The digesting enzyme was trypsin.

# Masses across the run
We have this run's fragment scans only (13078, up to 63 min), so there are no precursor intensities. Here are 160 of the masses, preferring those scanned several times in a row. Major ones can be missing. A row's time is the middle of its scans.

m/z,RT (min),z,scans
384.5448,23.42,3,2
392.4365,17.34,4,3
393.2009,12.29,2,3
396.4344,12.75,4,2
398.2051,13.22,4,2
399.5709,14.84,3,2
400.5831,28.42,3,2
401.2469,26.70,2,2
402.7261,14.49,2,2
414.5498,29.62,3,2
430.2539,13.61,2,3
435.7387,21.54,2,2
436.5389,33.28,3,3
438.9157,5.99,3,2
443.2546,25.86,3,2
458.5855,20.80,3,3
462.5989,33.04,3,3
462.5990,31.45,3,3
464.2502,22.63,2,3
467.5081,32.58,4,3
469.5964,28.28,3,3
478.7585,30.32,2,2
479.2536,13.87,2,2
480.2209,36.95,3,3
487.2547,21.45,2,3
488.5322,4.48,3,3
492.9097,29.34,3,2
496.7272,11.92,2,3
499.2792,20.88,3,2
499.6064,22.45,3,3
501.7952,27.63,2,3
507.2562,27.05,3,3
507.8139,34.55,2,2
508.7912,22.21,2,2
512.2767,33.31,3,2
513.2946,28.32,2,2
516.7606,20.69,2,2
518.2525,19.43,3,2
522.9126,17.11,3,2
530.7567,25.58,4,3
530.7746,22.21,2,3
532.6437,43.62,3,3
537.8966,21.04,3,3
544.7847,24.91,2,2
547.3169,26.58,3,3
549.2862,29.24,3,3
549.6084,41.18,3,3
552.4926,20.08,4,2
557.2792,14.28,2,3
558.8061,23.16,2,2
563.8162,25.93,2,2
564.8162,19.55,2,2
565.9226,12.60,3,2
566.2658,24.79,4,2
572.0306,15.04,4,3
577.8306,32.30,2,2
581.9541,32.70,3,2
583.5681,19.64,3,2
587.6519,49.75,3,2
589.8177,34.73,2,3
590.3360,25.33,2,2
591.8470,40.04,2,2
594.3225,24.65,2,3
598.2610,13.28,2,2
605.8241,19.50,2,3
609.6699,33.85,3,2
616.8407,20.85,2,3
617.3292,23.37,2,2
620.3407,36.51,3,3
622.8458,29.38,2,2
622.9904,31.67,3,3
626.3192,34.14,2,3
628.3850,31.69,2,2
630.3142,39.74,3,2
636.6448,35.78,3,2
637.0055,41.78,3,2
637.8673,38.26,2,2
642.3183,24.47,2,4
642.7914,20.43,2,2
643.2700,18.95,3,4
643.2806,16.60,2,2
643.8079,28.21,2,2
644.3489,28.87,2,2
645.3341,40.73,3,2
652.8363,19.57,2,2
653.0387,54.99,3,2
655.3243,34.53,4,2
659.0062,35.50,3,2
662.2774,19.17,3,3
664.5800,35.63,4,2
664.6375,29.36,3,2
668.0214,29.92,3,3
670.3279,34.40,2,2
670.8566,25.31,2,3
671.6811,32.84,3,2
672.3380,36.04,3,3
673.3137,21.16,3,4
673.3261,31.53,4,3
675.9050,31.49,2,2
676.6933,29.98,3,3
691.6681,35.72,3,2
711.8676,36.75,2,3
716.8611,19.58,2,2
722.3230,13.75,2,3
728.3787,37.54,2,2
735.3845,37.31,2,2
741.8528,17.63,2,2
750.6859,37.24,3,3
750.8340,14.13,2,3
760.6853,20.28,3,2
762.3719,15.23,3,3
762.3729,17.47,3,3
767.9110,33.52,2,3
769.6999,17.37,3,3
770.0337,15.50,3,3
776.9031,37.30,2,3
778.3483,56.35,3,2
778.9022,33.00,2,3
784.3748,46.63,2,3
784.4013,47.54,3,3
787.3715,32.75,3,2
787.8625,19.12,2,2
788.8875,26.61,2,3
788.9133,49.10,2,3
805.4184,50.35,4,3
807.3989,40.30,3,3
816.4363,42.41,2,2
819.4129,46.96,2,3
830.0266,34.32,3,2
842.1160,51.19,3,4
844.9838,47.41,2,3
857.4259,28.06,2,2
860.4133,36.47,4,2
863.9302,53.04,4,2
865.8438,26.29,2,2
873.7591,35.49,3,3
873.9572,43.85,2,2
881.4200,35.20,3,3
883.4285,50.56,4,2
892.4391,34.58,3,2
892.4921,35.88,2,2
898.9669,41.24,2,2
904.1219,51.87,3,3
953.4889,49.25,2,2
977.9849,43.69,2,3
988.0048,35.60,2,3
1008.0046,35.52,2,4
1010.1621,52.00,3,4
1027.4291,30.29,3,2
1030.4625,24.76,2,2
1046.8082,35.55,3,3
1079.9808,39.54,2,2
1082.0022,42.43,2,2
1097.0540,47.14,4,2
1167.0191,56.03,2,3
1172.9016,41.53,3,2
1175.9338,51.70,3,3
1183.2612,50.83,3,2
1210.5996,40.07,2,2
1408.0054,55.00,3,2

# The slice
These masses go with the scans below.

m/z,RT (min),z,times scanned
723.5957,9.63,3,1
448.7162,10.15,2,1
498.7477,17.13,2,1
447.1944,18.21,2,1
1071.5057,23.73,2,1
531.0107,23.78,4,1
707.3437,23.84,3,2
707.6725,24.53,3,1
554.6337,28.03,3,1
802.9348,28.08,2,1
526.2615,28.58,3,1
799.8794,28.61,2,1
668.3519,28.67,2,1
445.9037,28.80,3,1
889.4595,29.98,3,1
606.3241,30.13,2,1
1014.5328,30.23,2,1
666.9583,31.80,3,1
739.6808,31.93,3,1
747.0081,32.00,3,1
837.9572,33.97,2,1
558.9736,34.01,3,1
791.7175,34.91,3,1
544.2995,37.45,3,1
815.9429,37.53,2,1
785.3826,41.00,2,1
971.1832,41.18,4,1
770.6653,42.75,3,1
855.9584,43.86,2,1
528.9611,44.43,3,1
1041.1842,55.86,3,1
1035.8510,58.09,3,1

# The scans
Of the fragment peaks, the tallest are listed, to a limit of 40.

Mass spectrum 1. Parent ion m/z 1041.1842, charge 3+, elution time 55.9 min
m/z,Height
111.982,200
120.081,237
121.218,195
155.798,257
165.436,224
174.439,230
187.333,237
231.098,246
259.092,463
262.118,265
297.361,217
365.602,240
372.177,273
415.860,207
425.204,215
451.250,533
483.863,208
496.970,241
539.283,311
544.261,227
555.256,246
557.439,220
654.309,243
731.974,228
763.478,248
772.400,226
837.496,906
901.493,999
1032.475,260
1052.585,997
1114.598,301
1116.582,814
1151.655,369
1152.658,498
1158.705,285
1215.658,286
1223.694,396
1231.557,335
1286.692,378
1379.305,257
Marked peaks: 901.493 (y7+) | 451.250 (y7++) | 1116.582 (y10+) | 1215.658 (y11+) | 1286.692 (y12+) | 259.092 (b2+) | 372.177 (b3+) | 544.261 (b5+) | 1231.557 (b11+) | 837.496 (y7-CH4SO+) | 1052.585 (y10-CH4SO+) | 1151.655 (y11-CH4SO+) | 425.204 (b4-H2O+) | 231.098 (a2+) | 539.283 (PVDNI internal) | 120.081 (Imm-F) | 1152.658 (y11-CH4SO+ isotope)
First choice: EELATFDPVDNIVFNMAVGSAPM(ox)QLQLR (fairly confident, 90%)

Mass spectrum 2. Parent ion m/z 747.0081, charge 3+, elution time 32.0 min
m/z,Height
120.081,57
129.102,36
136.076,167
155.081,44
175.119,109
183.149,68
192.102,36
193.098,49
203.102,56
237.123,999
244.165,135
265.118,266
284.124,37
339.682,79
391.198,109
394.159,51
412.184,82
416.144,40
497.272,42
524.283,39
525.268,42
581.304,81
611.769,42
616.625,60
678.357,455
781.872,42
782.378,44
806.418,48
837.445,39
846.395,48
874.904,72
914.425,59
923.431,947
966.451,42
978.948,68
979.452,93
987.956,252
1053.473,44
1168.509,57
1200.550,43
Marked peaks: 175.119 (y1+) | 524.283 (y4+) | 581.304 (y5+) | 678.357 (y6+) | 339.682 (y6++) | 806.418 (y7+) | 966.451 (y8+) | 1053.473 (y9+) | 1200.550 (y10+) | 846.395 (y14++) | 874.904 (y15++) | 923.431 (y16++) | 987.956 (y17++) | 265.118 (b2+) | 394.159 (b3+) | 914.425 (y16-H2O++) | 978.948 (y17-H2O++) | 237.123 (a2+) | 155.081 (PG internal) | 284.124 (EPG internal) | 120.081 (Imm-F) | 136.076 (Imm-Y) | 979.452 (y17-H2O++ isotope)
First choice: TYEPGEQIVFSC(cam)QPGYVSR, carrying a sodium ion in place of a proton (+21.982 Da) at an undetermined site (fairly confident, 90%)

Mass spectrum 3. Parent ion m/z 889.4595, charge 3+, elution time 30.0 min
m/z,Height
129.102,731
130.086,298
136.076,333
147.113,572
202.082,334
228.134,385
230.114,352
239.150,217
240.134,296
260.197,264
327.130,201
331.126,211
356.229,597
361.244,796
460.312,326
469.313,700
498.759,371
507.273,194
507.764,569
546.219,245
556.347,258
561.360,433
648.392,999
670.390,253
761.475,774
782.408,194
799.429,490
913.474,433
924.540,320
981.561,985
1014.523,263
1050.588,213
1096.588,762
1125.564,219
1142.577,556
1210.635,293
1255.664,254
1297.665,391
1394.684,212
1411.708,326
Marked peaks: 147.113 (y1+) | 260.197 (y2+) | 361.244 (y3+) | 460.312 (y4+) | 561.360 (y5+) | 648.392 (y6+) | 761.475 (y7+) | 924.540 (y8+) | 981.561 (y9+) | 1096.588 (y10+) | 1210.635 (y11+) | 1297.665 (y12+) | 1411.708 (y13+) | 356.229 (b3+) | 469.313 (b4+) | 556.347 (b5+) | 670.390 (b6+) | 799.429 (b7+) | 913.474 (b8+) | 1014.523 (b9+) | 507.764 (b9++) | 1142.577 (b10+) | 1255.664 (b11+) | 129.102 (y1-H2O+) | 130.086 (y1-NH3+) | 1394.684 (y13-NH3+) | 239.150 (b2-H2O+) | 240.134 (b2-NH3+) | 782.408 (b7-NH3+) | 498.759 (b9-H2O++) | 202.082 (SN internal) | 228.134 (QV internal) | 230.114 (TQ internal) | 331.126 (SNE internal) | 136.076 (Imm-Y)
First choice: KQVLSNENTQLNSNN(deam)GYLSTVTIK (confident, 98%)

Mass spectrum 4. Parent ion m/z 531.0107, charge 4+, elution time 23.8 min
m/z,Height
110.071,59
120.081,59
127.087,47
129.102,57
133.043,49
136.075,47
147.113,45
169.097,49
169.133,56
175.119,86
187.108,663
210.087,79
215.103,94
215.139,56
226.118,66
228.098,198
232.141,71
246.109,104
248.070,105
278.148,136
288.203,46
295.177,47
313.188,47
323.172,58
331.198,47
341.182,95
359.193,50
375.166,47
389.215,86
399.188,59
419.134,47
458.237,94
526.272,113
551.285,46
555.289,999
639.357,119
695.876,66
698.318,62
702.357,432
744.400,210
Marked peaks: 147.113 (y1+) | 389.215 (y3+) | 526.272 (y4+) | 639.357 (y5+) | 695.876 (y12++) | 744.400 (y13++) | 215.103 (b2+) | 129.102 (y1-H2O+) | 187.108 (a2+) | 323.172 (PPQ internal) | 419.134 (SC(cam)GN internal) | 551.285 (PPQVE internal) | 110.071 (Imm-H) | 133.043 (Imm-C(cam))
First choice: DVSC(cam)GNPPQVENAIIHNQK via the M+1 peak (fairly confident, 90%)

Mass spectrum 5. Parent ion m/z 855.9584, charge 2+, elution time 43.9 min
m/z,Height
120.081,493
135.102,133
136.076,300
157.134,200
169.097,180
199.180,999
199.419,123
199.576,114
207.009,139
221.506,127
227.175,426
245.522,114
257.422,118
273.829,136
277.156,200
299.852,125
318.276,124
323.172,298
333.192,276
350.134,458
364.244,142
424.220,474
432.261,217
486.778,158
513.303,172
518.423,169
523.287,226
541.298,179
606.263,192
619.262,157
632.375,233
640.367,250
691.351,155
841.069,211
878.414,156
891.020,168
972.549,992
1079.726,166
Marked peaks: 333.192 (y2+) | 432.261 (y3+) | 632.375 (y5+) | 972.549 (y9+) | 486.778 (y9++) | 227.175 (b2+) | 199.180 (a2+) | 350.134 (SDF internal) | 541.298 (PGSVTV internal) | 120.081 (Imm-F) | 136.076 (Imm-Y)
First choice: LISDFYPGSVTVVWK (fairly confident, 85%) or other (doubtful, 15%)

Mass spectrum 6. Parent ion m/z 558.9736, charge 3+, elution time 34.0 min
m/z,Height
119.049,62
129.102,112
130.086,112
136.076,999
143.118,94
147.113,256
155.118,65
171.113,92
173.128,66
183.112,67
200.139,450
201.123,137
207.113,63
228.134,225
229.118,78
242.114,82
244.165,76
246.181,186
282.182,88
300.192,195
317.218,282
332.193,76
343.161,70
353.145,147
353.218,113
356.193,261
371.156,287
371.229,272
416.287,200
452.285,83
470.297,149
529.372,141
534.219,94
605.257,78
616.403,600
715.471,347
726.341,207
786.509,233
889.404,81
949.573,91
Marked peaks: 147.113 (y1+) | 246.181 (y2+) | 317.218 (y3+) | 416.287 (y4+) | 529.372 (y5+) | 616.403 (y6+) | 715.471 (y7+) | 786.509 (y8+) | 949.573 (y9+) | 228.134 (b2+) | 356.193 (b3+) | 726.341 (b7+) | 889.404 (b8+) | 129.102 (y1-H2O+) | 130.086 (y1-NH3+) | 300.192 (y3-NH3+) | 200.139 (a2+) | 143.118 (AV-CO internal) | 171.113 (AV internal) | 173.128 (SL-CO internal) | 183.112 (SL-H2O internal) | 201.123 (SL internal) | 242.114 (PGS internal) | 371.156 (PGSE internal) | 371.229 (AVSL internal) | 534.219 (PGSEY internal) | 605.257 (PGSEYA internal) | 136.076 (Imm-Y)
First choice: NLQPGSEYAVSLVAVK (confident, 99%)

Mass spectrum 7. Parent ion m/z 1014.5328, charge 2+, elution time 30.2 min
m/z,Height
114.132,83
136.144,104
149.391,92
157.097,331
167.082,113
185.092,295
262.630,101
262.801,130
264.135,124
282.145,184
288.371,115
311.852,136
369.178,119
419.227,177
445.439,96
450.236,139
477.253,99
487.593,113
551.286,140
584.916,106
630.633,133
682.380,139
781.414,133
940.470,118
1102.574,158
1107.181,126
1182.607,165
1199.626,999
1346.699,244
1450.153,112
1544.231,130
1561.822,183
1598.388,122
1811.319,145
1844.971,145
Marked peaks: 419.227 (y4+) | 1102.574 (y10+) | 1199.626 (y11+) | 1346.699 (y12+) | 185.092 (b2+) | 282.145 (b3+) | 369.178 (b4+) | 682.380 (b7+) | 1182.607 (y11-NH3+) | 167.082 (b2-H2O+) | 264.135 (b3-H2O+) | 450.236 (b5-H2O+) | 551.286 (b6-H2O+) | 157.097 (a2+)
First choice: SPPSVTLFPPSKEELSANK (fairly confident, 90%)

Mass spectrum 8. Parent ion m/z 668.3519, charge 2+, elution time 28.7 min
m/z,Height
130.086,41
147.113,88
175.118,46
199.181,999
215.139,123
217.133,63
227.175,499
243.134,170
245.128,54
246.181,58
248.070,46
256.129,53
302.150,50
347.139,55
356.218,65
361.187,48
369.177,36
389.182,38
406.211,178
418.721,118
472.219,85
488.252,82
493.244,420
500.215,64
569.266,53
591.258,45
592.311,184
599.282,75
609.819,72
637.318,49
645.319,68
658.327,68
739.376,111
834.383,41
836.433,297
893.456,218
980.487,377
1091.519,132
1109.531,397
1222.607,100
Marked peaks: 147.113 (y1+) | 246.181 (y2+) | 406.211 (y3+) | 493.244 (y4+) | 592.311 (y5+) | 739.376 (y6+) | 836.433 (y7+) | 418.721 (y7++) | 893.456 (y8+) | 980.487 (y9+) | 1109.531 (y10+) | 1222.607 (y11+) | 227.175 (b2+) | 356.218 (b3+) | 130.086 (y1-NH3+) | 389.182 (y3-NH3+) | 361.187 (y6-H2O++) | 1091.519 (y10-H2O+) | 199.181 (a2+) | 215.139 (LE-CO internal) | 217.133 (PF-CO internal) | 243.134 (LE internal) | 245.128 (PF internal) | 248.070 (SC(cam) internal) | 302.150 (GPF internal) | 347.139 (VSC(cam) internal) | 591.258 (PFVSC(cam) internal)
First choice: ILESGPFVSC(cam)VK (confident, 99%)

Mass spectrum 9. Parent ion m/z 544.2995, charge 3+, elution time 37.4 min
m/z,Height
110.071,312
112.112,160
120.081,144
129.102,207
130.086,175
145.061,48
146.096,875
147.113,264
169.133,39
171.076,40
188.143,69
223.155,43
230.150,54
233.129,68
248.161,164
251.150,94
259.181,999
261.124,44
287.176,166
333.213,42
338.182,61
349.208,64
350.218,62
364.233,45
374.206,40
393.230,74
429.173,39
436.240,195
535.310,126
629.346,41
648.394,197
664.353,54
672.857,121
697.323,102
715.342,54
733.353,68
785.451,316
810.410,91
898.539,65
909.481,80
Marked peaks: 147.113 (y1+) | 248.161 (y2+) | 349.208 (y3+) | 436.240 (y4+) | 535.310 (y5+) | 648.394 (y6+) | 785.451 (y7+) | 393.230 (y7++) | 898.539 (y8+) | 629.346 (y12++) | 672.857 (y13++) | 287.176 (b2+) | 374.206 (b3+) | 733.353 (b7+) | 129.102 (y1-H2O+) | 130.086 (y1-NH3+) | 230.150 (y2-H2O+) | 664.353 (y13-NH3++) | 715.342 (b7-H2O+) | 112.112 (a1+) | 259.181 (a2+) | 145.061 (SG internal) | 223.155 (LH-CO internal) | 251.150 (LH internal) | 350.218 (HLV internal) | 364.233 (LHL internal) | 110.071 (Imm-H) | 120.081 (Imm-F)
First choice: (+26)-LFSGSNTLHLVSTTK (fairly confident, 85%) or other (doubtful, 15%)

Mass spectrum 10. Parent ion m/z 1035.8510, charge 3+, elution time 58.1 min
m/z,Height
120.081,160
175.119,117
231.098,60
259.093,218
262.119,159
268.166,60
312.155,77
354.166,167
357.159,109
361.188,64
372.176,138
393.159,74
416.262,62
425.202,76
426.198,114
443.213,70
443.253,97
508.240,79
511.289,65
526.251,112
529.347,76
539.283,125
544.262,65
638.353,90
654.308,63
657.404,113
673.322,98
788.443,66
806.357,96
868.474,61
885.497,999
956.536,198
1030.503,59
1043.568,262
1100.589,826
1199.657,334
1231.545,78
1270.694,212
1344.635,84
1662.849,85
Compared with scan 1, this peptide measures about 16.00 Da lighter. The peaks in common include scan 1's b2+, b3+, b5+ and b11+. Moved by the same mass, divided by the ion's charge: scan 1's y7+ to 885.497, y7++ to 443.253, y10+ to 1100.589, y11+ to 1199.657, y12+ to 1270.694.
Marked peaks: 175.119 (y1+) | 416.262 (y3+) | 529.347 (y4+) | 657.404 (y5+) | 788.443 (y6+) | 885.497 (y7+) | 443.253 (y7++) | 956.536 (y8+) | 1043.568 (y9+) | 1100.589 (y10+) | 1199.657 (y11+) | 1270.694 (y12+) | 1662.849 (y15+) | 259.093 (b2+) | 372.176 (b3+) | 443.213 (b4+) | 544.262 (b5+) | 806.357 (b7+) | 1231.545 (b11+) | 1344.635 (b12+) | 868.474 (y7-NH3+) | 354.166 (b3-H2O+) | 425.202 (b4-H2O+) | 526.251 (b5-H2O+) | 673.322 (b6-H2O+) | 231.098 (a2+) | 262.119 (FN internal) | 312.155 (DPV internal) | 357.159 (PMQ internal) | 361.188 (VFN internal) | 393.159 (FNM internal) | 426.198 (PVDN internal) | 539.283 (PVDNI internal) | 638.353 (PVDNIV internal) | 120.081 (Imm-F)
First choice: EELATFDPVDNIVFNMAVGSAPMQLQLR (confident, 99%)

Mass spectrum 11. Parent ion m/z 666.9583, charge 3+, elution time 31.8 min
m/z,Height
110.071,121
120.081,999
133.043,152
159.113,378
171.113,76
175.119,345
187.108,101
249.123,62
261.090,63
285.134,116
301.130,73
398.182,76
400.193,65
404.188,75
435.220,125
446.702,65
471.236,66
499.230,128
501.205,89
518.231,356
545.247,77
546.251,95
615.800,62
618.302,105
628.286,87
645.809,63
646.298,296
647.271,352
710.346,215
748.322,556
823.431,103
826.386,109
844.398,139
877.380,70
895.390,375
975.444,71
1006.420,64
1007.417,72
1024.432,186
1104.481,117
Marked peaks: 175.119 (y1+) | 404.188 (y3+) | 518.231 (y4+) | 647.271 (y5+) | 748.322 (y6+) | 895.390 (y7+) | 1024.432 (y8+) | 499.230 (b4+) | 646.298 (b5+) | 844.398 (b7+) | 975.444 (b8+) | 1104.481 (b9+) | 501.205 (y4-NH3+) | 877.380 (y7-H2O+) | 1006.420 (y8-H2O+) | 628.286 (b5-H2O+) | 826.386 (b7-H2O+) | 171.113 (a2+) | 471.236 (a4+) | 618.302 (a5+) | 249.123 (FT internal) | 261.090 (ME internal) | 285.134 (HF internal) | 301.130 (YH internal) | 398.182 (PYH internal) | 545.247 (PYHF internal) | 110.071 (Imm-H) | 120.081 (Imm-F) | 1007.417 (y8-H2O+ isotope)
First choice: TPYHFPTMEFTENNDR (confident, 99%)

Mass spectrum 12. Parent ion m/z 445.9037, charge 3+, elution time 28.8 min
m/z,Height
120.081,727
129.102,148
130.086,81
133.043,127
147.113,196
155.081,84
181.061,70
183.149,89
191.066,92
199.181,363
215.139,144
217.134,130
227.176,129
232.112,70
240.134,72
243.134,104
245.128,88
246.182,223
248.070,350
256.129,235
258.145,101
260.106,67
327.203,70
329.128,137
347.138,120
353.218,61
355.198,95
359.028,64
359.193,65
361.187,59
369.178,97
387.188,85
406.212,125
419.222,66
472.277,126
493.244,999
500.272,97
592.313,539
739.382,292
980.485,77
Same neutral mass as scan 8, at another charge and at about the same time. Recurring here: scan 8's b2+, y1+, y2+, y3+, y4+, y5+, y6+ and y9+.
Marked peaks: 147.113 (y1+) | 246.182 (y2+) | 406.212 (y3+) | 493.244 (y4+) | 592.313 (y5+) | 739.382 (y6+) | 980.485 (y9+) | 227.176 (b2+) | 500.272 (b5+) | 129.102 (y1-H2O+) | 130.086 (y1-NH3+) | 361.187 (y6-H2O++) | 199.181 (a2+) | 472.277 (a5+) | 155.081 (GP internal) | 215.139 (LE-CO internal) | 217.134 (PF-CO internal) | 232.112 (C(cam)V-CO internal) | 243.134 (LE internal) | 245.128 (PF internal) | 248.070 (SC(cam) internal) | 260.106 (C(cam)V internal) | 329.128 (VSC(cam)-H2O internal) | 347.138 (VSC(cam) internal) | 387.188 (LESG internal) | 120.081 (Imm-F) | 133.043 (Imm-C(cam))
First choice: ILESGPFVSC(cam)VK (confident, 99%)

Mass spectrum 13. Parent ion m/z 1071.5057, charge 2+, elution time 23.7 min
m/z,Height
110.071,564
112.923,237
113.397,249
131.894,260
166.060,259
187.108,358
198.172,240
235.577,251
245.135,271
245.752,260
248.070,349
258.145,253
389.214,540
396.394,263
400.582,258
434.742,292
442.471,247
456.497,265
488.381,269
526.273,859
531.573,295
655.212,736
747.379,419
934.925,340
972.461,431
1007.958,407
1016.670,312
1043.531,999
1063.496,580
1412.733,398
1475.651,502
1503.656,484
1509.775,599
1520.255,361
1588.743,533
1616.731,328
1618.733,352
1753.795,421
Marked peaks: 389.214 (y3+) | 526.273 (y4+) | 1412.733 (y12+) | 1509.775 (y13+) | 1503.656 (b14+) | 1616.731 (b15+) | 1753.795 (b16+) | 258.145 (y2-NH3+) | 187.108 (a2+) | 1475.651 (a14+) | 1588.743 (a15+) | 110.071 (Imm-H)
First choice: DVSC(cam)GNPPQVENAIIHNQK + a sodium ion in place of a proton (+21.982 Da) (site open) (tentative, 40%) or other (tentative, 60%)

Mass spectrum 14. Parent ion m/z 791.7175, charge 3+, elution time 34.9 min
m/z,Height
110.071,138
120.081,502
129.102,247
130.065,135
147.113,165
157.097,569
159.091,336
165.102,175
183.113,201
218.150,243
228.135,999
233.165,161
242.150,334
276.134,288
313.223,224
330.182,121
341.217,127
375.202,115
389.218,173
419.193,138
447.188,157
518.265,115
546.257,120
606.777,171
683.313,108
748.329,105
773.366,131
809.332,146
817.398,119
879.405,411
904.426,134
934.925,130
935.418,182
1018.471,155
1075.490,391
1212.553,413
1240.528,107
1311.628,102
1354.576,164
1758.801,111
Marked peaks: 147.113 (y1+) | 218.150 (y2+) | 817.398 (y8+) | 904.426 (y9+) | 1018.471 (y10+) | 1075.490 (y11+) | 1212.553 (y12+) | 606.777 (y12++) | 1311.628 (y13+) | 773.366 (y15++) | 879.405 (y17++) | 157.097 (b2+) | 228.135 (b3+) | 341.217 (b4+) | 934.925 (y18-NH3++) | 129.102 (a2+) | 313.223 (a4+) | 242.150 (GAL internal) | 276.134 (FQ internal) | 389.218 (LFQ internal) | 447.188 (PDSF internal) | 546.257 (PDSFV internal) | 683.313 (PDSFVH internal) | 110.071 (Imm-H) | 120.081 (Imm-F) | 159.091 (Imm-W)
First choice: VGALFQPDSFVHGNSGAGNNWAK (confident, 99%)

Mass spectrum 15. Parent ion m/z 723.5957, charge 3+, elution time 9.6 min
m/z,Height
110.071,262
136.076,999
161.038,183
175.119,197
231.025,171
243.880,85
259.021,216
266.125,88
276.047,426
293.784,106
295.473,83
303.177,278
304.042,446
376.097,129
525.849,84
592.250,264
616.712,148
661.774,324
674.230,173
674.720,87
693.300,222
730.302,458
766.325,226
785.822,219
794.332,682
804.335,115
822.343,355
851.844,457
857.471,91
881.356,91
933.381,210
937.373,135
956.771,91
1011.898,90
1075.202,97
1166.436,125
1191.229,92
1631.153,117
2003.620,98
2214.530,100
Marked peaks: no ion series assigned
First choice: unassigned

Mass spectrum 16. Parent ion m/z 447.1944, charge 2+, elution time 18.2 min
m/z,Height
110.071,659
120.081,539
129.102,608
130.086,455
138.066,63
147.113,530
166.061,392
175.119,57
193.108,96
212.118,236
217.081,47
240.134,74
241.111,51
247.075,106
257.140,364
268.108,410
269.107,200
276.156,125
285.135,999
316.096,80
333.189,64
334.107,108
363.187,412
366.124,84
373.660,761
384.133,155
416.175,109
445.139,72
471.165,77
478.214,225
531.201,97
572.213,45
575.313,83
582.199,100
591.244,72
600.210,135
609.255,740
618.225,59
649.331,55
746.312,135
Marked peaks: 147.113 (y1+) | 276.156 (y2+) | 363.187 (y3+) | 478.214 (y4+) | 609.255 (y5+) | 746.312 (y6+) | 373.660 (y6++) | 285.135 (b2+) | 416.175 (b3+) | 531.201 (b4+) | 129.102 (y1-H2O+) | 130.086 (y1-NH3+) | 591.244 (y5-H2O+) | 257.140 (a2+) | 217.081 (SE internal) | 241.111 (HM-CO internal) | 247.075 (MD internal) | 269.107 (HM internal) | 316.096 (MDS-H2O internal) | 334.107 (MDS internal) | 384.133 (HMD internal) | 471.165 (HMDS internal) | 110.071 (Imm-H) | 120.081 (Imm-F)
First choice: FHMDSEK (confident, 99%)

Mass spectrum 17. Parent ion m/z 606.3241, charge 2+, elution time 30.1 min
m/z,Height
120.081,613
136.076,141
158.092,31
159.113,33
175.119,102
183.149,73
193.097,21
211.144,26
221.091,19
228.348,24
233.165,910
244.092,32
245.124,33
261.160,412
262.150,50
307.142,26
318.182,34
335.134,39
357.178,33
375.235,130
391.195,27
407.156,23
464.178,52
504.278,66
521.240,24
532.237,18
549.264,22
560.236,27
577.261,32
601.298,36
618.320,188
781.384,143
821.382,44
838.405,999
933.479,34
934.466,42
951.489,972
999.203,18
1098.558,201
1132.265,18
Marked peaks: 175.119 (y1+) | 262.150 (y2+) | 375.235 (y3+) | 504.278 (y4+) | 618.320 (y5+) | 781.384 (y6+) | 391.195 (y6++) | 838.405 (y7+) | 951.489 (y8+) | 1098.558 (y9+) | 261.160 (b2+) | 158.092 (y1-NH3+) | 245.124 (y2-NH3+) | 601.298 (y5-NH3+) | 821.382 (y7-NH3+) | 934.466 (y8-NH3+) | 933.479 (b8-NH3+) | 233.165 (a2+) | 193.097 (GY-CO internal) | 221.091 (GY internal) | 244.092 (NE internal) | 318.182 (FLG internal) | 335.134 (GYN internal) | 357.178 (NEI internal) | 407.156 (YNE internal) | 464.178 (GYNE internal) | 120.081 (Imm-F) | 136.076 (Imm-Y)
First choice: IFLGYNEISR (confident, 99%)

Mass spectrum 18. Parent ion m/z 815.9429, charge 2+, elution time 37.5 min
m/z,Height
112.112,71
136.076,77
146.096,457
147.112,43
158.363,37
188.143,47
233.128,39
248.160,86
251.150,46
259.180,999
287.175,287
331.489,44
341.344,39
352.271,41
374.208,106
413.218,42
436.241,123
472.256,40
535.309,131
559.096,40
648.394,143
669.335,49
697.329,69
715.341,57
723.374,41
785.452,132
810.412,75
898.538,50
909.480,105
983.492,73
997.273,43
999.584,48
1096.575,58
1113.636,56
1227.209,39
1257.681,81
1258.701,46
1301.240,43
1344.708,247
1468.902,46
The same neutral mass as scan 9, at another charge and at about the same time. The peaks in common include that scan's b3+, y1+, y2+, y4+, y5+, y6+, y7+ and y8+.
Marked peaks: 147.112 (y1+) | 248.160 (y2+) | 436.241 (y4+) | 535.309 (y5+) | 648.394 (y6+) | 785.452 (y7+) | 898.538 (y8+) | 999.584 (y9+) | 1113.636 (y10+) | 1257.681 (y12+) | 1344.708 (y13+) | 287.175 (b2+) | 374.208 (b3+) | 983.492 (b9+) | 1096.575 (b10+) | 413.218 (b4-H2O+) | 715.341 (b7-H2O+) | 112.112 (a1+) | 259.180 (a2+) | 251.150 (LH internal)
First choice: (+26)-LFSGSNTLHLVSTTK (fairly confident, 85%) or other (doubtful, 15%)

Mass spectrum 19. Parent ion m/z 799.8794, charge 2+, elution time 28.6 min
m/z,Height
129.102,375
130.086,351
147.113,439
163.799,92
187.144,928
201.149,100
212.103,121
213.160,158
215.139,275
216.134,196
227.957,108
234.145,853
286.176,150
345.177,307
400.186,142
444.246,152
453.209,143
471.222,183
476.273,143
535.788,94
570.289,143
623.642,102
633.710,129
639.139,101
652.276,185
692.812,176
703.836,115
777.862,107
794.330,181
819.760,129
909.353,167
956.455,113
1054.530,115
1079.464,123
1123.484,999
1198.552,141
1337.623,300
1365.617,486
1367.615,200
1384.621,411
Marked peaks: 147.113 (y1+) | 234.145 (y2+) | 476.273 (y4+) | 956.455 (y8+) | 1198.552 (y10+) | 1384.621 (y12+) | 692.812 (y12++) | 215.139 (b2+) | 794.330 (b7+) | 1123.484 (b10+) | 1365.617 (b12+) | 129.102 (y1-H2O+) | 130.086 (y1-NH3+) | 216.134 (y2-H2O+) | 345.177 (y3-H2O+) | 187.144 (a2+) | 1337.623 (a12+)
First choice: TLDANQEITDLESK plus a sodium ion in place of a proton (+21.982 Da), site not determined (fairly confident, 90%)

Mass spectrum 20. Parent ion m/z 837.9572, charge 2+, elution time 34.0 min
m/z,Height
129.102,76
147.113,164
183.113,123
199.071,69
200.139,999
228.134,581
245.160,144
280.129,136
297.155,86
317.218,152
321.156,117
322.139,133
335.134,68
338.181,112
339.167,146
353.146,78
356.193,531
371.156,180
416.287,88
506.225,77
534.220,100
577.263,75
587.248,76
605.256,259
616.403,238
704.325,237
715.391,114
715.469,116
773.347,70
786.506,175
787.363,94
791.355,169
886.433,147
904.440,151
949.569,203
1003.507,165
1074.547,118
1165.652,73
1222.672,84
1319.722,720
Same neutral mass as scan 6, at another charge and at about the same time. Shared peaks include scan 6's b3+, y1+, y3+, y4+, y6+, y7+, y8+ and y9+.
Marked peaks: 147.113 (y1+) | 317.218 (y3+) | 416.287 (y4+) | 616.403 (y6+) | 715.469 (y7+) | 786.506 (y8+) | 949.569 (y9+) | 1165.652 (y11+) | 1222.672 (y12+) | 1319.722 (y13+) | 228.134 (b2+) | 356.193 (b3+) | 129.102 (y1-H2O+) | 715.391 (y14-H2O++) | 338.181 (b3-H2O+) | 339.167 (b3-NH3+) | 200.139 (a2+) | 371.156 (PGSE internal) | 534.220 (PGSEY internal) | 605.256 (PGSEYA internal)
First choice: NLQPGSEYAVSLVAVK (confident, 99%)

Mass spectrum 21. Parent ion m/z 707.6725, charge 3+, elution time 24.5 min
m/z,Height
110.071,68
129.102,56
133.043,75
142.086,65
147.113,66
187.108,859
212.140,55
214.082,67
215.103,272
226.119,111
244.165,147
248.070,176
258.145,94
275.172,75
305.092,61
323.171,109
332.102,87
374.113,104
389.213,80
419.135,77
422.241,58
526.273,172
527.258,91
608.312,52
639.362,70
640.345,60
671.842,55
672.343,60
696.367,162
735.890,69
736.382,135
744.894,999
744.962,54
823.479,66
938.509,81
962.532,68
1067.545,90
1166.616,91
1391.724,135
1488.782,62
Marked peaks: 147.113 (y1+) | 275.172 (y2+) | 389.213 (y3+) | 526.273 (y4+) | 639.362 (y5+) | 823.479 (y7+) | 938.509 (y8+) | 1067.545 (y9+) | 1166.616 (y10+) | 1391.724 (y12+) | 696.367 (y12++) | 1488.782 (y13+) | 744.894 (y13++) | 215.103 (b2+) | 129.102 (y1-H2O+) | 258.145 (y2-NH3+) | 735.890 (y13-H2O++) | 736.382 (y13-NH3++) | 187.108 (a2+) | 226.119 (PQ internal) | 248.070 (SC(cam) internal) | 305.092 (SC(cam)G internal) | 323.171 (PPQ internal) | 332.102 (C(cam)GN internal) | 419.135 (SC(cam)GN internal) | 422.241 (PPQV internal) | 110.071 (Imm-H) | 133.043 (Imm-C(cam))
First choice: DVSC(cam)GNPPQVEN(deam)AIIHNQK (confident, 98%)

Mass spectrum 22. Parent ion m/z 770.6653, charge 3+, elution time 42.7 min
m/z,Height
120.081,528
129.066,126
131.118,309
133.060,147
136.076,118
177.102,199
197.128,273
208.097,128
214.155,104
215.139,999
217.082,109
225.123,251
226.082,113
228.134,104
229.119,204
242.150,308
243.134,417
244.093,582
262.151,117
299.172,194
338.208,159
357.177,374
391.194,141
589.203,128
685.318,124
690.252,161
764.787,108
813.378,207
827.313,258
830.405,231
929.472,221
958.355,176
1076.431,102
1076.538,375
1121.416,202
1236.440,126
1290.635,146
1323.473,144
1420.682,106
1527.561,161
Marked peaks: 589.203 (y5+) | 690.252 (y6+) | 827.313 (y7+) | 958.355 (y8+) | 1121.416 (y9+) | 1236.440 (y10+) | 1323.473 (y11+) | 1527.561 (y13+) | 243.134 (b2+) | 217.082 (y2-H2O+) | 225.123 (b2-H2O+) | 338.208 (b3-H2O+) | 215.139 (a2+) | 129.066 (AG internal) | 214.155 (QL-CO internal) | 229.119 (LD internal) | 242.150 (QL internal) | 244.093 (DQ internal) | 357.177 (LDQ internal) | 120.081 (Imm-F) | 136.076 (Imm-Y)
First choice: ELLDQLAGFSDYMHTHGC(cam)ES (fairly confident, 90%)

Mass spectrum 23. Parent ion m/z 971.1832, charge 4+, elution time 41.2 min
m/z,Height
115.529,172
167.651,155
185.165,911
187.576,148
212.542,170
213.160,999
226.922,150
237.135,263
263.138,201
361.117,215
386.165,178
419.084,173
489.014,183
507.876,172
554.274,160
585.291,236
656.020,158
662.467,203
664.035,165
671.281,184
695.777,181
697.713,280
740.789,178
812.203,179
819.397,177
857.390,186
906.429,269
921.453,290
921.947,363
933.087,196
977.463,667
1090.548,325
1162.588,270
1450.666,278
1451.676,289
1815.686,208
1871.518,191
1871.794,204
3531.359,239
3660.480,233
Marked peaks: 585.291 (y4+) | 819.397 (y6+) | 906.429 (y7+) | 977.463 (y8+) | 1090.548 (y9+) | 1450.666 (y12+) | 213.160 (b2+) | 185.165 (a2+) | 361.117 (C(cam)EA internal) | 386.165 (QQE internal) | 554.274 (PATFH internal) | 1451.676 (y12+ isotope)
First choice: VLAPATFHAMC(cam)QQDSC(cam)QQEQVC(cam)EAIASYAHLC(cam)R via the M+2 peak (tentative, 50%) or other (tentative, 50%)

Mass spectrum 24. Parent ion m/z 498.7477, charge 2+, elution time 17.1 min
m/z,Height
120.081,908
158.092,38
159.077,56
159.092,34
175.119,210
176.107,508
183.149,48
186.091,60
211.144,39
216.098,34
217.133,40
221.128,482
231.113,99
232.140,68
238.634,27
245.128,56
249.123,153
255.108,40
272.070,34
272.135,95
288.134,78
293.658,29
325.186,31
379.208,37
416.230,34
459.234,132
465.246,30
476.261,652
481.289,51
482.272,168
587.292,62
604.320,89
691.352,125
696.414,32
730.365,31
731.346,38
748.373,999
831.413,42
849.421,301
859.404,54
Marked peaks: 175.119 (y1+) | 232.140 (y2+) | 379.208 (y3+) | 476.261 (y4+) | 238.634 (y4++) | 604.320 (y5+) | 691.352 (y6+) | 748.373 (y7+) | 849.421 (y8+) | 249.123 (b2+) | 158.092 (y1-NH3+) | 459.234 (y4-NH3+) | 587.292 (y5-NH3+) | 730.365 (y7-H2O+) | 731.346 (y7-NH3+) | 831.413 (y8-H2O+) | 231.113 (b2-H2O+) | 288.134 (b3-H2O+) | 221.128 (a2+) | 159.077 (TG internal) | 216.098 (SQ internal) | 217.133 (PF-CO internal) | 245.128 (PF internal) | 120.081 (Imm-F)
First choice: FTGSQPFGR (confident, 99%)

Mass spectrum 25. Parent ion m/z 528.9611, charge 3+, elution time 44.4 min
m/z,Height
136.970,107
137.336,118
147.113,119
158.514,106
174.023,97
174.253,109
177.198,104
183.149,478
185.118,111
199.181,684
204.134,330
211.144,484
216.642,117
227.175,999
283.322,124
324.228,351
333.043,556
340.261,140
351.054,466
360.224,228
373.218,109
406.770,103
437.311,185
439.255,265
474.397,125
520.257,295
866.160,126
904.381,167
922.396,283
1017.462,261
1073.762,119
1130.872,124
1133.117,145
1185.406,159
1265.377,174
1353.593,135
Marked peaks: 147.113 (y1+) | 204.134 (y2+) | 360.224 (y4+) | 520.257 (y5+) | 922.396 (y9+) | 227.175 (b2+) | 340.261 (b3+) | 437.311 (b4+) | 904.381 (y9-H2O+) | 1017.462 (y10-H2O+) | 199.181 (a2+) | 183.149 (IP-CO internal) | 211.144 (IP internal) | 324.228 (LIP internal) | 439.255 (PLLD internal)
First choice: LLIPLLDGTEC(cam)GVGK (confident, 99%)

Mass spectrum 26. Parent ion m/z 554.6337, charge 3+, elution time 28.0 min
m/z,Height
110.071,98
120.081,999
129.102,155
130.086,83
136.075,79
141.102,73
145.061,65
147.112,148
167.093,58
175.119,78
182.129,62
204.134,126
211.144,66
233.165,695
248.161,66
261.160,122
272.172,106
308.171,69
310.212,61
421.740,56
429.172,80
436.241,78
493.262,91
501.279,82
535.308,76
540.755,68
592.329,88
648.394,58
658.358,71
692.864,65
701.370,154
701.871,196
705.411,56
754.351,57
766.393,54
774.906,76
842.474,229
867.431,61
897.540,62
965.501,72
Compared with scan 9, the neutral mass is about 31.00 Da heavier. Shared peaks include that scan's y1+, y2+, y4+, y5+ and y6+.
Marked peaks: 147.112 (y1+) | 248.161 (y2+) | 436.241 (y4+) | 535.308 (y5+) | 648.394 (y6+) | 842.474 (y7+) | 421.740 (y7++) | 701.370 (y13++) | 774.906 (y14++) | 261.160 (b2+) | 129.102 (y1-H2O+) | 130.086 (y1-NH3+) | 692.864 (y13-NH3++) | 766.393 (y14-NH3++) | 233.165 (a2+) | 145.061 (SG internal) | 308.171 (LH(cam) internal) | 110.071 (Imm-H) | 120.081 (Imm-F) | 701.871 (y13++ isotope)
First choice: LFSGSNTLH(cam)LVSTTK (leaning, 70%) or other (doubtful, 30%)

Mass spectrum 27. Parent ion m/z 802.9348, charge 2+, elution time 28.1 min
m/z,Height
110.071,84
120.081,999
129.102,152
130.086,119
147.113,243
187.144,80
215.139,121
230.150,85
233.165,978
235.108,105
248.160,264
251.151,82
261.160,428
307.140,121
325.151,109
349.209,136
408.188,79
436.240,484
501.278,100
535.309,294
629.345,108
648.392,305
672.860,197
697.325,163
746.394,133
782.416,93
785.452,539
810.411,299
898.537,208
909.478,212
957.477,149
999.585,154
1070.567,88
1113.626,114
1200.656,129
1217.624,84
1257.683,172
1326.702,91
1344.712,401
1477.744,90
Relative to scan 18, this peptide measures about 26.02 Da lighter. Shared peaks include that scan's y5+, y6+, y7+, y8+, y9+, y10+, y12+ and y13+. Moved by the same mass: scan 18's b2+ to 261.160, b9+ to 957.477, b10+ to 1070.567.
Marked peaks: 147.113 (y1+) | 248.160 (y2+) | 349.209 (y3+) | 436.240 (y4+) | 535.309 (y5+) | 648.392 (y6+) | 785.452 (y7+) | 898.537 (y8+) | 999.585 (y9+) | 1113.626 (y10+) | 1200.656 (y11+) | 1257.683 (y12+) | 629.345 (y12++) | 1344.712 (y13+) | 672.860 (y13++) | 746.394 (y14++) | 261.160 (b2+) | 957.477 (b9+) | 1070.567 (b10+) | 129.102 (y1-H2O+) | 130.086 (y1-NH3+) | 230.150 (y2-H2O+) | 1326.702 (y13-H2O+) | 233.165 (a2+) | 187.144 (TL-CO internal) | 215.139 (TL internal) | 235.108 (FS internal) | 251.151 (LH internal) | 110.071 (Imm-H) | 120.081 (Imm-F)
First choice: LFSGSNTLHLVSTTK (confident, 99%)

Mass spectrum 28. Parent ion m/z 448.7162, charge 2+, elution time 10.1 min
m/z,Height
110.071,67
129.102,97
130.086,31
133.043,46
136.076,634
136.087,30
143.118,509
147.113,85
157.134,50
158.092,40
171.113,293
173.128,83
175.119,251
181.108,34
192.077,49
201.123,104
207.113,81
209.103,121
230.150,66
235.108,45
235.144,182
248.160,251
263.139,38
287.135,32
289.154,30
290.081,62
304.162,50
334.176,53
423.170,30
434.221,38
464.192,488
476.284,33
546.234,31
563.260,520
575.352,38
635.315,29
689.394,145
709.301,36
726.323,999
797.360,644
Marked peaks: 175.119 (y1+) | 304.162 (y2+) | 464.192 (y3+) | 563.260 (y4+) | 726.323 (y5+) | 797.360 (y6+) | 171.113 (b2+) | 334.176 (b3+) | 158.092 (y1-NH3+) | 287.135 (y2-NH3+) | 546.234 (y4-NH3+) | 709.301 (y5-NH3+) | 143.118 (a2+) | 207.113 (AY-CO internal) | 235.108 (AY internal) | 235.144 (YV-CO internal) | 263.139 (YV internal) | 290.081 (C(cam)E internal) | 423.170 (YVC(cam) internal) | 133.043 (Imm-C(cam)) | 136.076 (Imm-Y)
First choice: VAYVC(cam)ER (confident, 99%)

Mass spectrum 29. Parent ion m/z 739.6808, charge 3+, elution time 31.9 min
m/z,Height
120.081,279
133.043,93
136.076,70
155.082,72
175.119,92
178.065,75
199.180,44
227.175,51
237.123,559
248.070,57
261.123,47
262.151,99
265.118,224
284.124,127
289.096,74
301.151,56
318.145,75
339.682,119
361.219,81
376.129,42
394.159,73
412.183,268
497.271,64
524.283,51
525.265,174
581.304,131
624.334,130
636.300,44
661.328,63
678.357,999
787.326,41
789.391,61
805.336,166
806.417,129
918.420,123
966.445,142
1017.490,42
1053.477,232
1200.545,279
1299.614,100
Relative to scan 2, the neutral mass is about 21.98 Da lighter. Recurring here: scan 2's y4+, y5+, y6+, y6++, y7+, y8+, y9+ and y10+.
Marked peaks: 175.119 (y1+) | 262.151 (y2+) | 361.219 (y3+) | 524.283 (y4+) | 581.304 (y5+) | 678.357 (y6+) | 339.682 (y6++) | 806.417 (y7+) | 966.445 (y8+) | 1053.477 (y9+) | 1200.545 (y10+) | 1299.614 (y11+) | 265.118 (b2+) | 394.159 (b3+) | 805.336 (b7+) | 918.420 (b8+) | 1017.490 (b9+) | 661.328 (y6-NH3+) | 789.391 (y7-NH3+) | 787.326 (b7-H2O+) | 237.123 (a2+) | 155.082 (PG internal) | 248.070 (SC(cam) internal) | 284.124 (EPG internal) | 289.096 (C(cam)Q internal) | 318.145 (PGY internal) | 376.129 (SC(cam)Q internal) | 412.183 (PGEQ internal) | 525.265 (PGEQI internal) | 624.334 (PGEQIV internal) | 120.081 (Imm-F) | 133.043 (Imm-C(cam)) | 136.076 (Imm-Y)
First choice: TYEPGEQIVFSC(cam)QPGYVSR (confident, 99%)

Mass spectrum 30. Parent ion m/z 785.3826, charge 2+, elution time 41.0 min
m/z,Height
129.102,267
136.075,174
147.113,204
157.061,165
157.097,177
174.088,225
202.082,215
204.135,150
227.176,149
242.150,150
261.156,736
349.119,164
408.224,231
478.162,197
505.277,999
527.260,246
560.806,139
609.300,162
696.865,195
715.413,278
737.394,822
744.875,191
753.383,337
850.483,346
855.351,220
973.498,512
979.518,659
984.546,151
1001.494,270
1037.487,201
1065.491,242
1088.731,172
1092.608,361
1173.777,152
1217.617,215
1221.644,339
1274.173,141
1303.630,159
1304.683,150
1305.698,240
Marked peaks: 147.113 (y1+) | 204.135 (y2+) | 261.156 (y3+) | 408.224 (y4+) | 505.277 (y5+) | 715.413 (y7+) | 979.518 (y9+) | 1092.608 (y10+) | 1221.644 (y11+) | 202.082 (b2+) | 349.119 (b3+) | 478.162 (b4+) | 855.351 (b7+) | 1065.491 (b9+) | 129.102 (y1-H2O+) | 1304.683 (y12-CH4SO+) | 1001.494 (b9-CH4SO+) | 174.088 (a2+) | 753.383 (p-CH4SO++)
First choice: NSM(ox)EIEIPLPFGGK and a sodium ion in place of a proton (+21.982 Da), position not fixed by the fragments (fairly confident, 90%)

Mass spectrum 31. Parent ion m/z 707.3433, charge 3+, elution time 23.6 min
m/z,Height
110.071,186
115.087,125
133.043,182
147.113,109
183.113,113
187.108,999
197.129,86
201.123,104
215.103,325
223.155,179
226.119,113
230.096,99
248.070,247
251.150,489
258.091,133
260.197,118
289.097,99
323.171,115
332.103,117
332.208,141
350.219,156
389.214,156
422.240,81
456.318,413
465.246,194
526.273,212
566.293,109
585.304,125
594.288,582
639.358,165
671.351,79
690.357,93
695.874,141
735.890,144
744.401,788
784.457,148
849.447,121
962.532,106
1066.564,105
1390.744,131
Relative to scan 21, the neutral mass is about 0.99 Da lighter. Shared peaks include scan 21's b2+, y1+, y3+, y4+ and y5+. Shifted by that mass, divided by the ion's charge: that scan's y9+ to 1066.564, y12+ to 1390.744, y12++ to 695.874, y13++ to 744.401.
Marked peaks: 147.113 (y1+) | 389.214 (y3+) | 526.273 (y4+) | 639.358 (y5+) | 1066.564 (y9+) | 1390.744 (y12+) | 695.874 (y12++) | 744.401 (y13++) | 215.103 (b2+) | 735.890 (y13-NH3++) | 187.108 (a2+) | 223.155 (IH-CO internal) | 226.119 (PQ internal) | 248.070 (SC(cam) internal) | 251.150 (IH internal) | 323.171 (PPQ internal) | 332.103 (C(cam)GN internal) | 422.240 (PPQV internal) | 110.071 (Imm-H) | 133.043 (Imm-C(cam))
First choice: DVSC(cam)GNPPQVENAIIHNQK (fairly confident, 90%)

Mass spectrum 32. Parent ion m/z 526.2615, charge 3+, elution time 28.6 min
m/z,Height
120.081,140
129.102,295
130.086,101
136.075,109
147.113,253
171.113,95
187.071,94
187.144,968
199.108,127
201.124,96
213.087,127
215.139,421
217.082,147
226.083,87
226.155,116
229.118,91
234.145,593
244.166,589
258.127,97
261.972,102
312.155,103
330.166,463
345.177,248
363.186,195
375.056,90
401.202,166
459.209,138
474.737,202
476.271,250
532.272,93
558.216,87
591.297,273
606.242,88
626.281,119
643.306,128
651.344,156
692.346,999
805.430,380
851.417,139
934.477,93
Compared with scan 19, this peptide measures about 21.98 Da lighter. Recurring here: scan 19's b2+, y1+, y2+ and y4+. Moved by the same mass: scan 19's y8+ to 934.477.
Marked peaks: 147.113 (y1+) | 234.145 (y2+) | 363.186 (y3+) | 476.271 (y4+) | 591.297 (y5+) | 692.346 (y6+) | 805.430 (y7+) | 934.477 (y8+) | 215.139 (b2+) | 330.166 (b3+) | 401.202 (b4+) | 643.306 (b6+) | 129.102 (y1-H2O+) | 130.086 (y1-NH3+) | 345.177 (y3-H2O+) | 312.155 (b3-H2O+) | 626.281 (b6-NH3+) | 187.144 (a2+) | 187.071 (DA internal) | 201.124 (LD-CO internal) | 217.082 (TD internal) | 229.118 (LD internal) | 459.209 (EITD internal)
First choice: TLDANQEITDLESK (confident, 99%)

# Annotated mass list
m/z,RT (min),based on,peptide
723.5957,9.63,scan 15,unknown
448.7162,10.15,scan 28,VAYVC(cam)ER
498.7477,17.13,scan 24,FTGSQPFGR
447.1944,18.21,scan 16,FHMDSEK
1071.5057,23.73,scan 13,DVSC(cam)GNPPQVENAIIHNQK with a sodium ion in place of a proton (+21.982 Da) (unlocalised) (only a guess)
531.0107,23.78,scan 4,DVSC(cam)GNPPQVENAIIHNQK via the M+1 peak
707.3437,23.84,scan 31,DVSC(cam)GNPPQVENAIIHNQK
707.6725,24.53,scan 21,DVSC(cam)GNPPQVEN(deam)AIIHNQK
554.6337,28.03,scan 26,LFSGSNTLH(cam)LVSTTK (uncertain)
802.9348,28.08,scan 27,LFSGSNTLHLVSTTK
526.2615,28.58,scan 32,TLDANQEITDLESK
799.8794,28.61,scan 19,TLDANQEITDLESK with a sodium ion in place of a proton (+21.982 Da) (unlocalised)
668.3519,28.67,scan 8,ILESGPFVSC(cam)VK
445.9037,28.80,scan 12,ILESGPFVSC(cam)VK
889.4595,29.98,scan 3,KQVLSNENTQLNSNN(deam)GYLSTVTIK
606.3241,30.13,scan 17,IFLGYNEISR
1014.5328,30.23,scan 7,SPPSVTLFPPSKEELSANK
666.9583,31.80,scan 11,TPYHFPTMEFTENNDR
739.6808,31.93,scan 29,TYEPGEQIVFSC(cam)QPGYVSR
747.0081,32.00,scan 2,TYEPGEQIVFSC(cam)QPGYVSR + a sodium ion in place of a proton (+21.982 Da) (site open)
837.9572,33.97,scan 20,NLQPGSEYAVSLVAVK
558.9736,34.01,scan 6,NLQPGSEYAVSLVAVK
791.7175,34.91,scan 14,VGALFQPDSFVHGNSGAGNNWAK
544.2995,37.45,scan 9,(+26)-LFSGSNTLHLVSTTK
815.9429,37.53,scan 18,(+26)-LFSGSNTLHLVSTTK
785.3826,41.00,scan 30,NSM(ox)EIEIPLPFGGK + a sodium ion in place of a proton (+21.982 Da) (site open)
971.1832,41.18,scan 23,VLAPATFHAMC(cam)QQDSC(cam)QQEQVC(cam)EAIASYAHLC(cam)R via the M+2 peak (only a guess)
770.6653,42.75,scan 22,ELLDQLAGFSDYMHTHGC(cam)ES
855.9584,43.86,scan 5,LISDFYPGSVTVVWK
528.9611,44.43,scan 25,LLIPLLDGTEC(cam)GVGK
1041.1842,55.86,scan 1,EELATFDPVDNIVFNMAVGSAPM(ox)QLQLR
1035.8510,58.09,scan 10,EELATFDPVDNIVFNMAVGSAPMQLQLR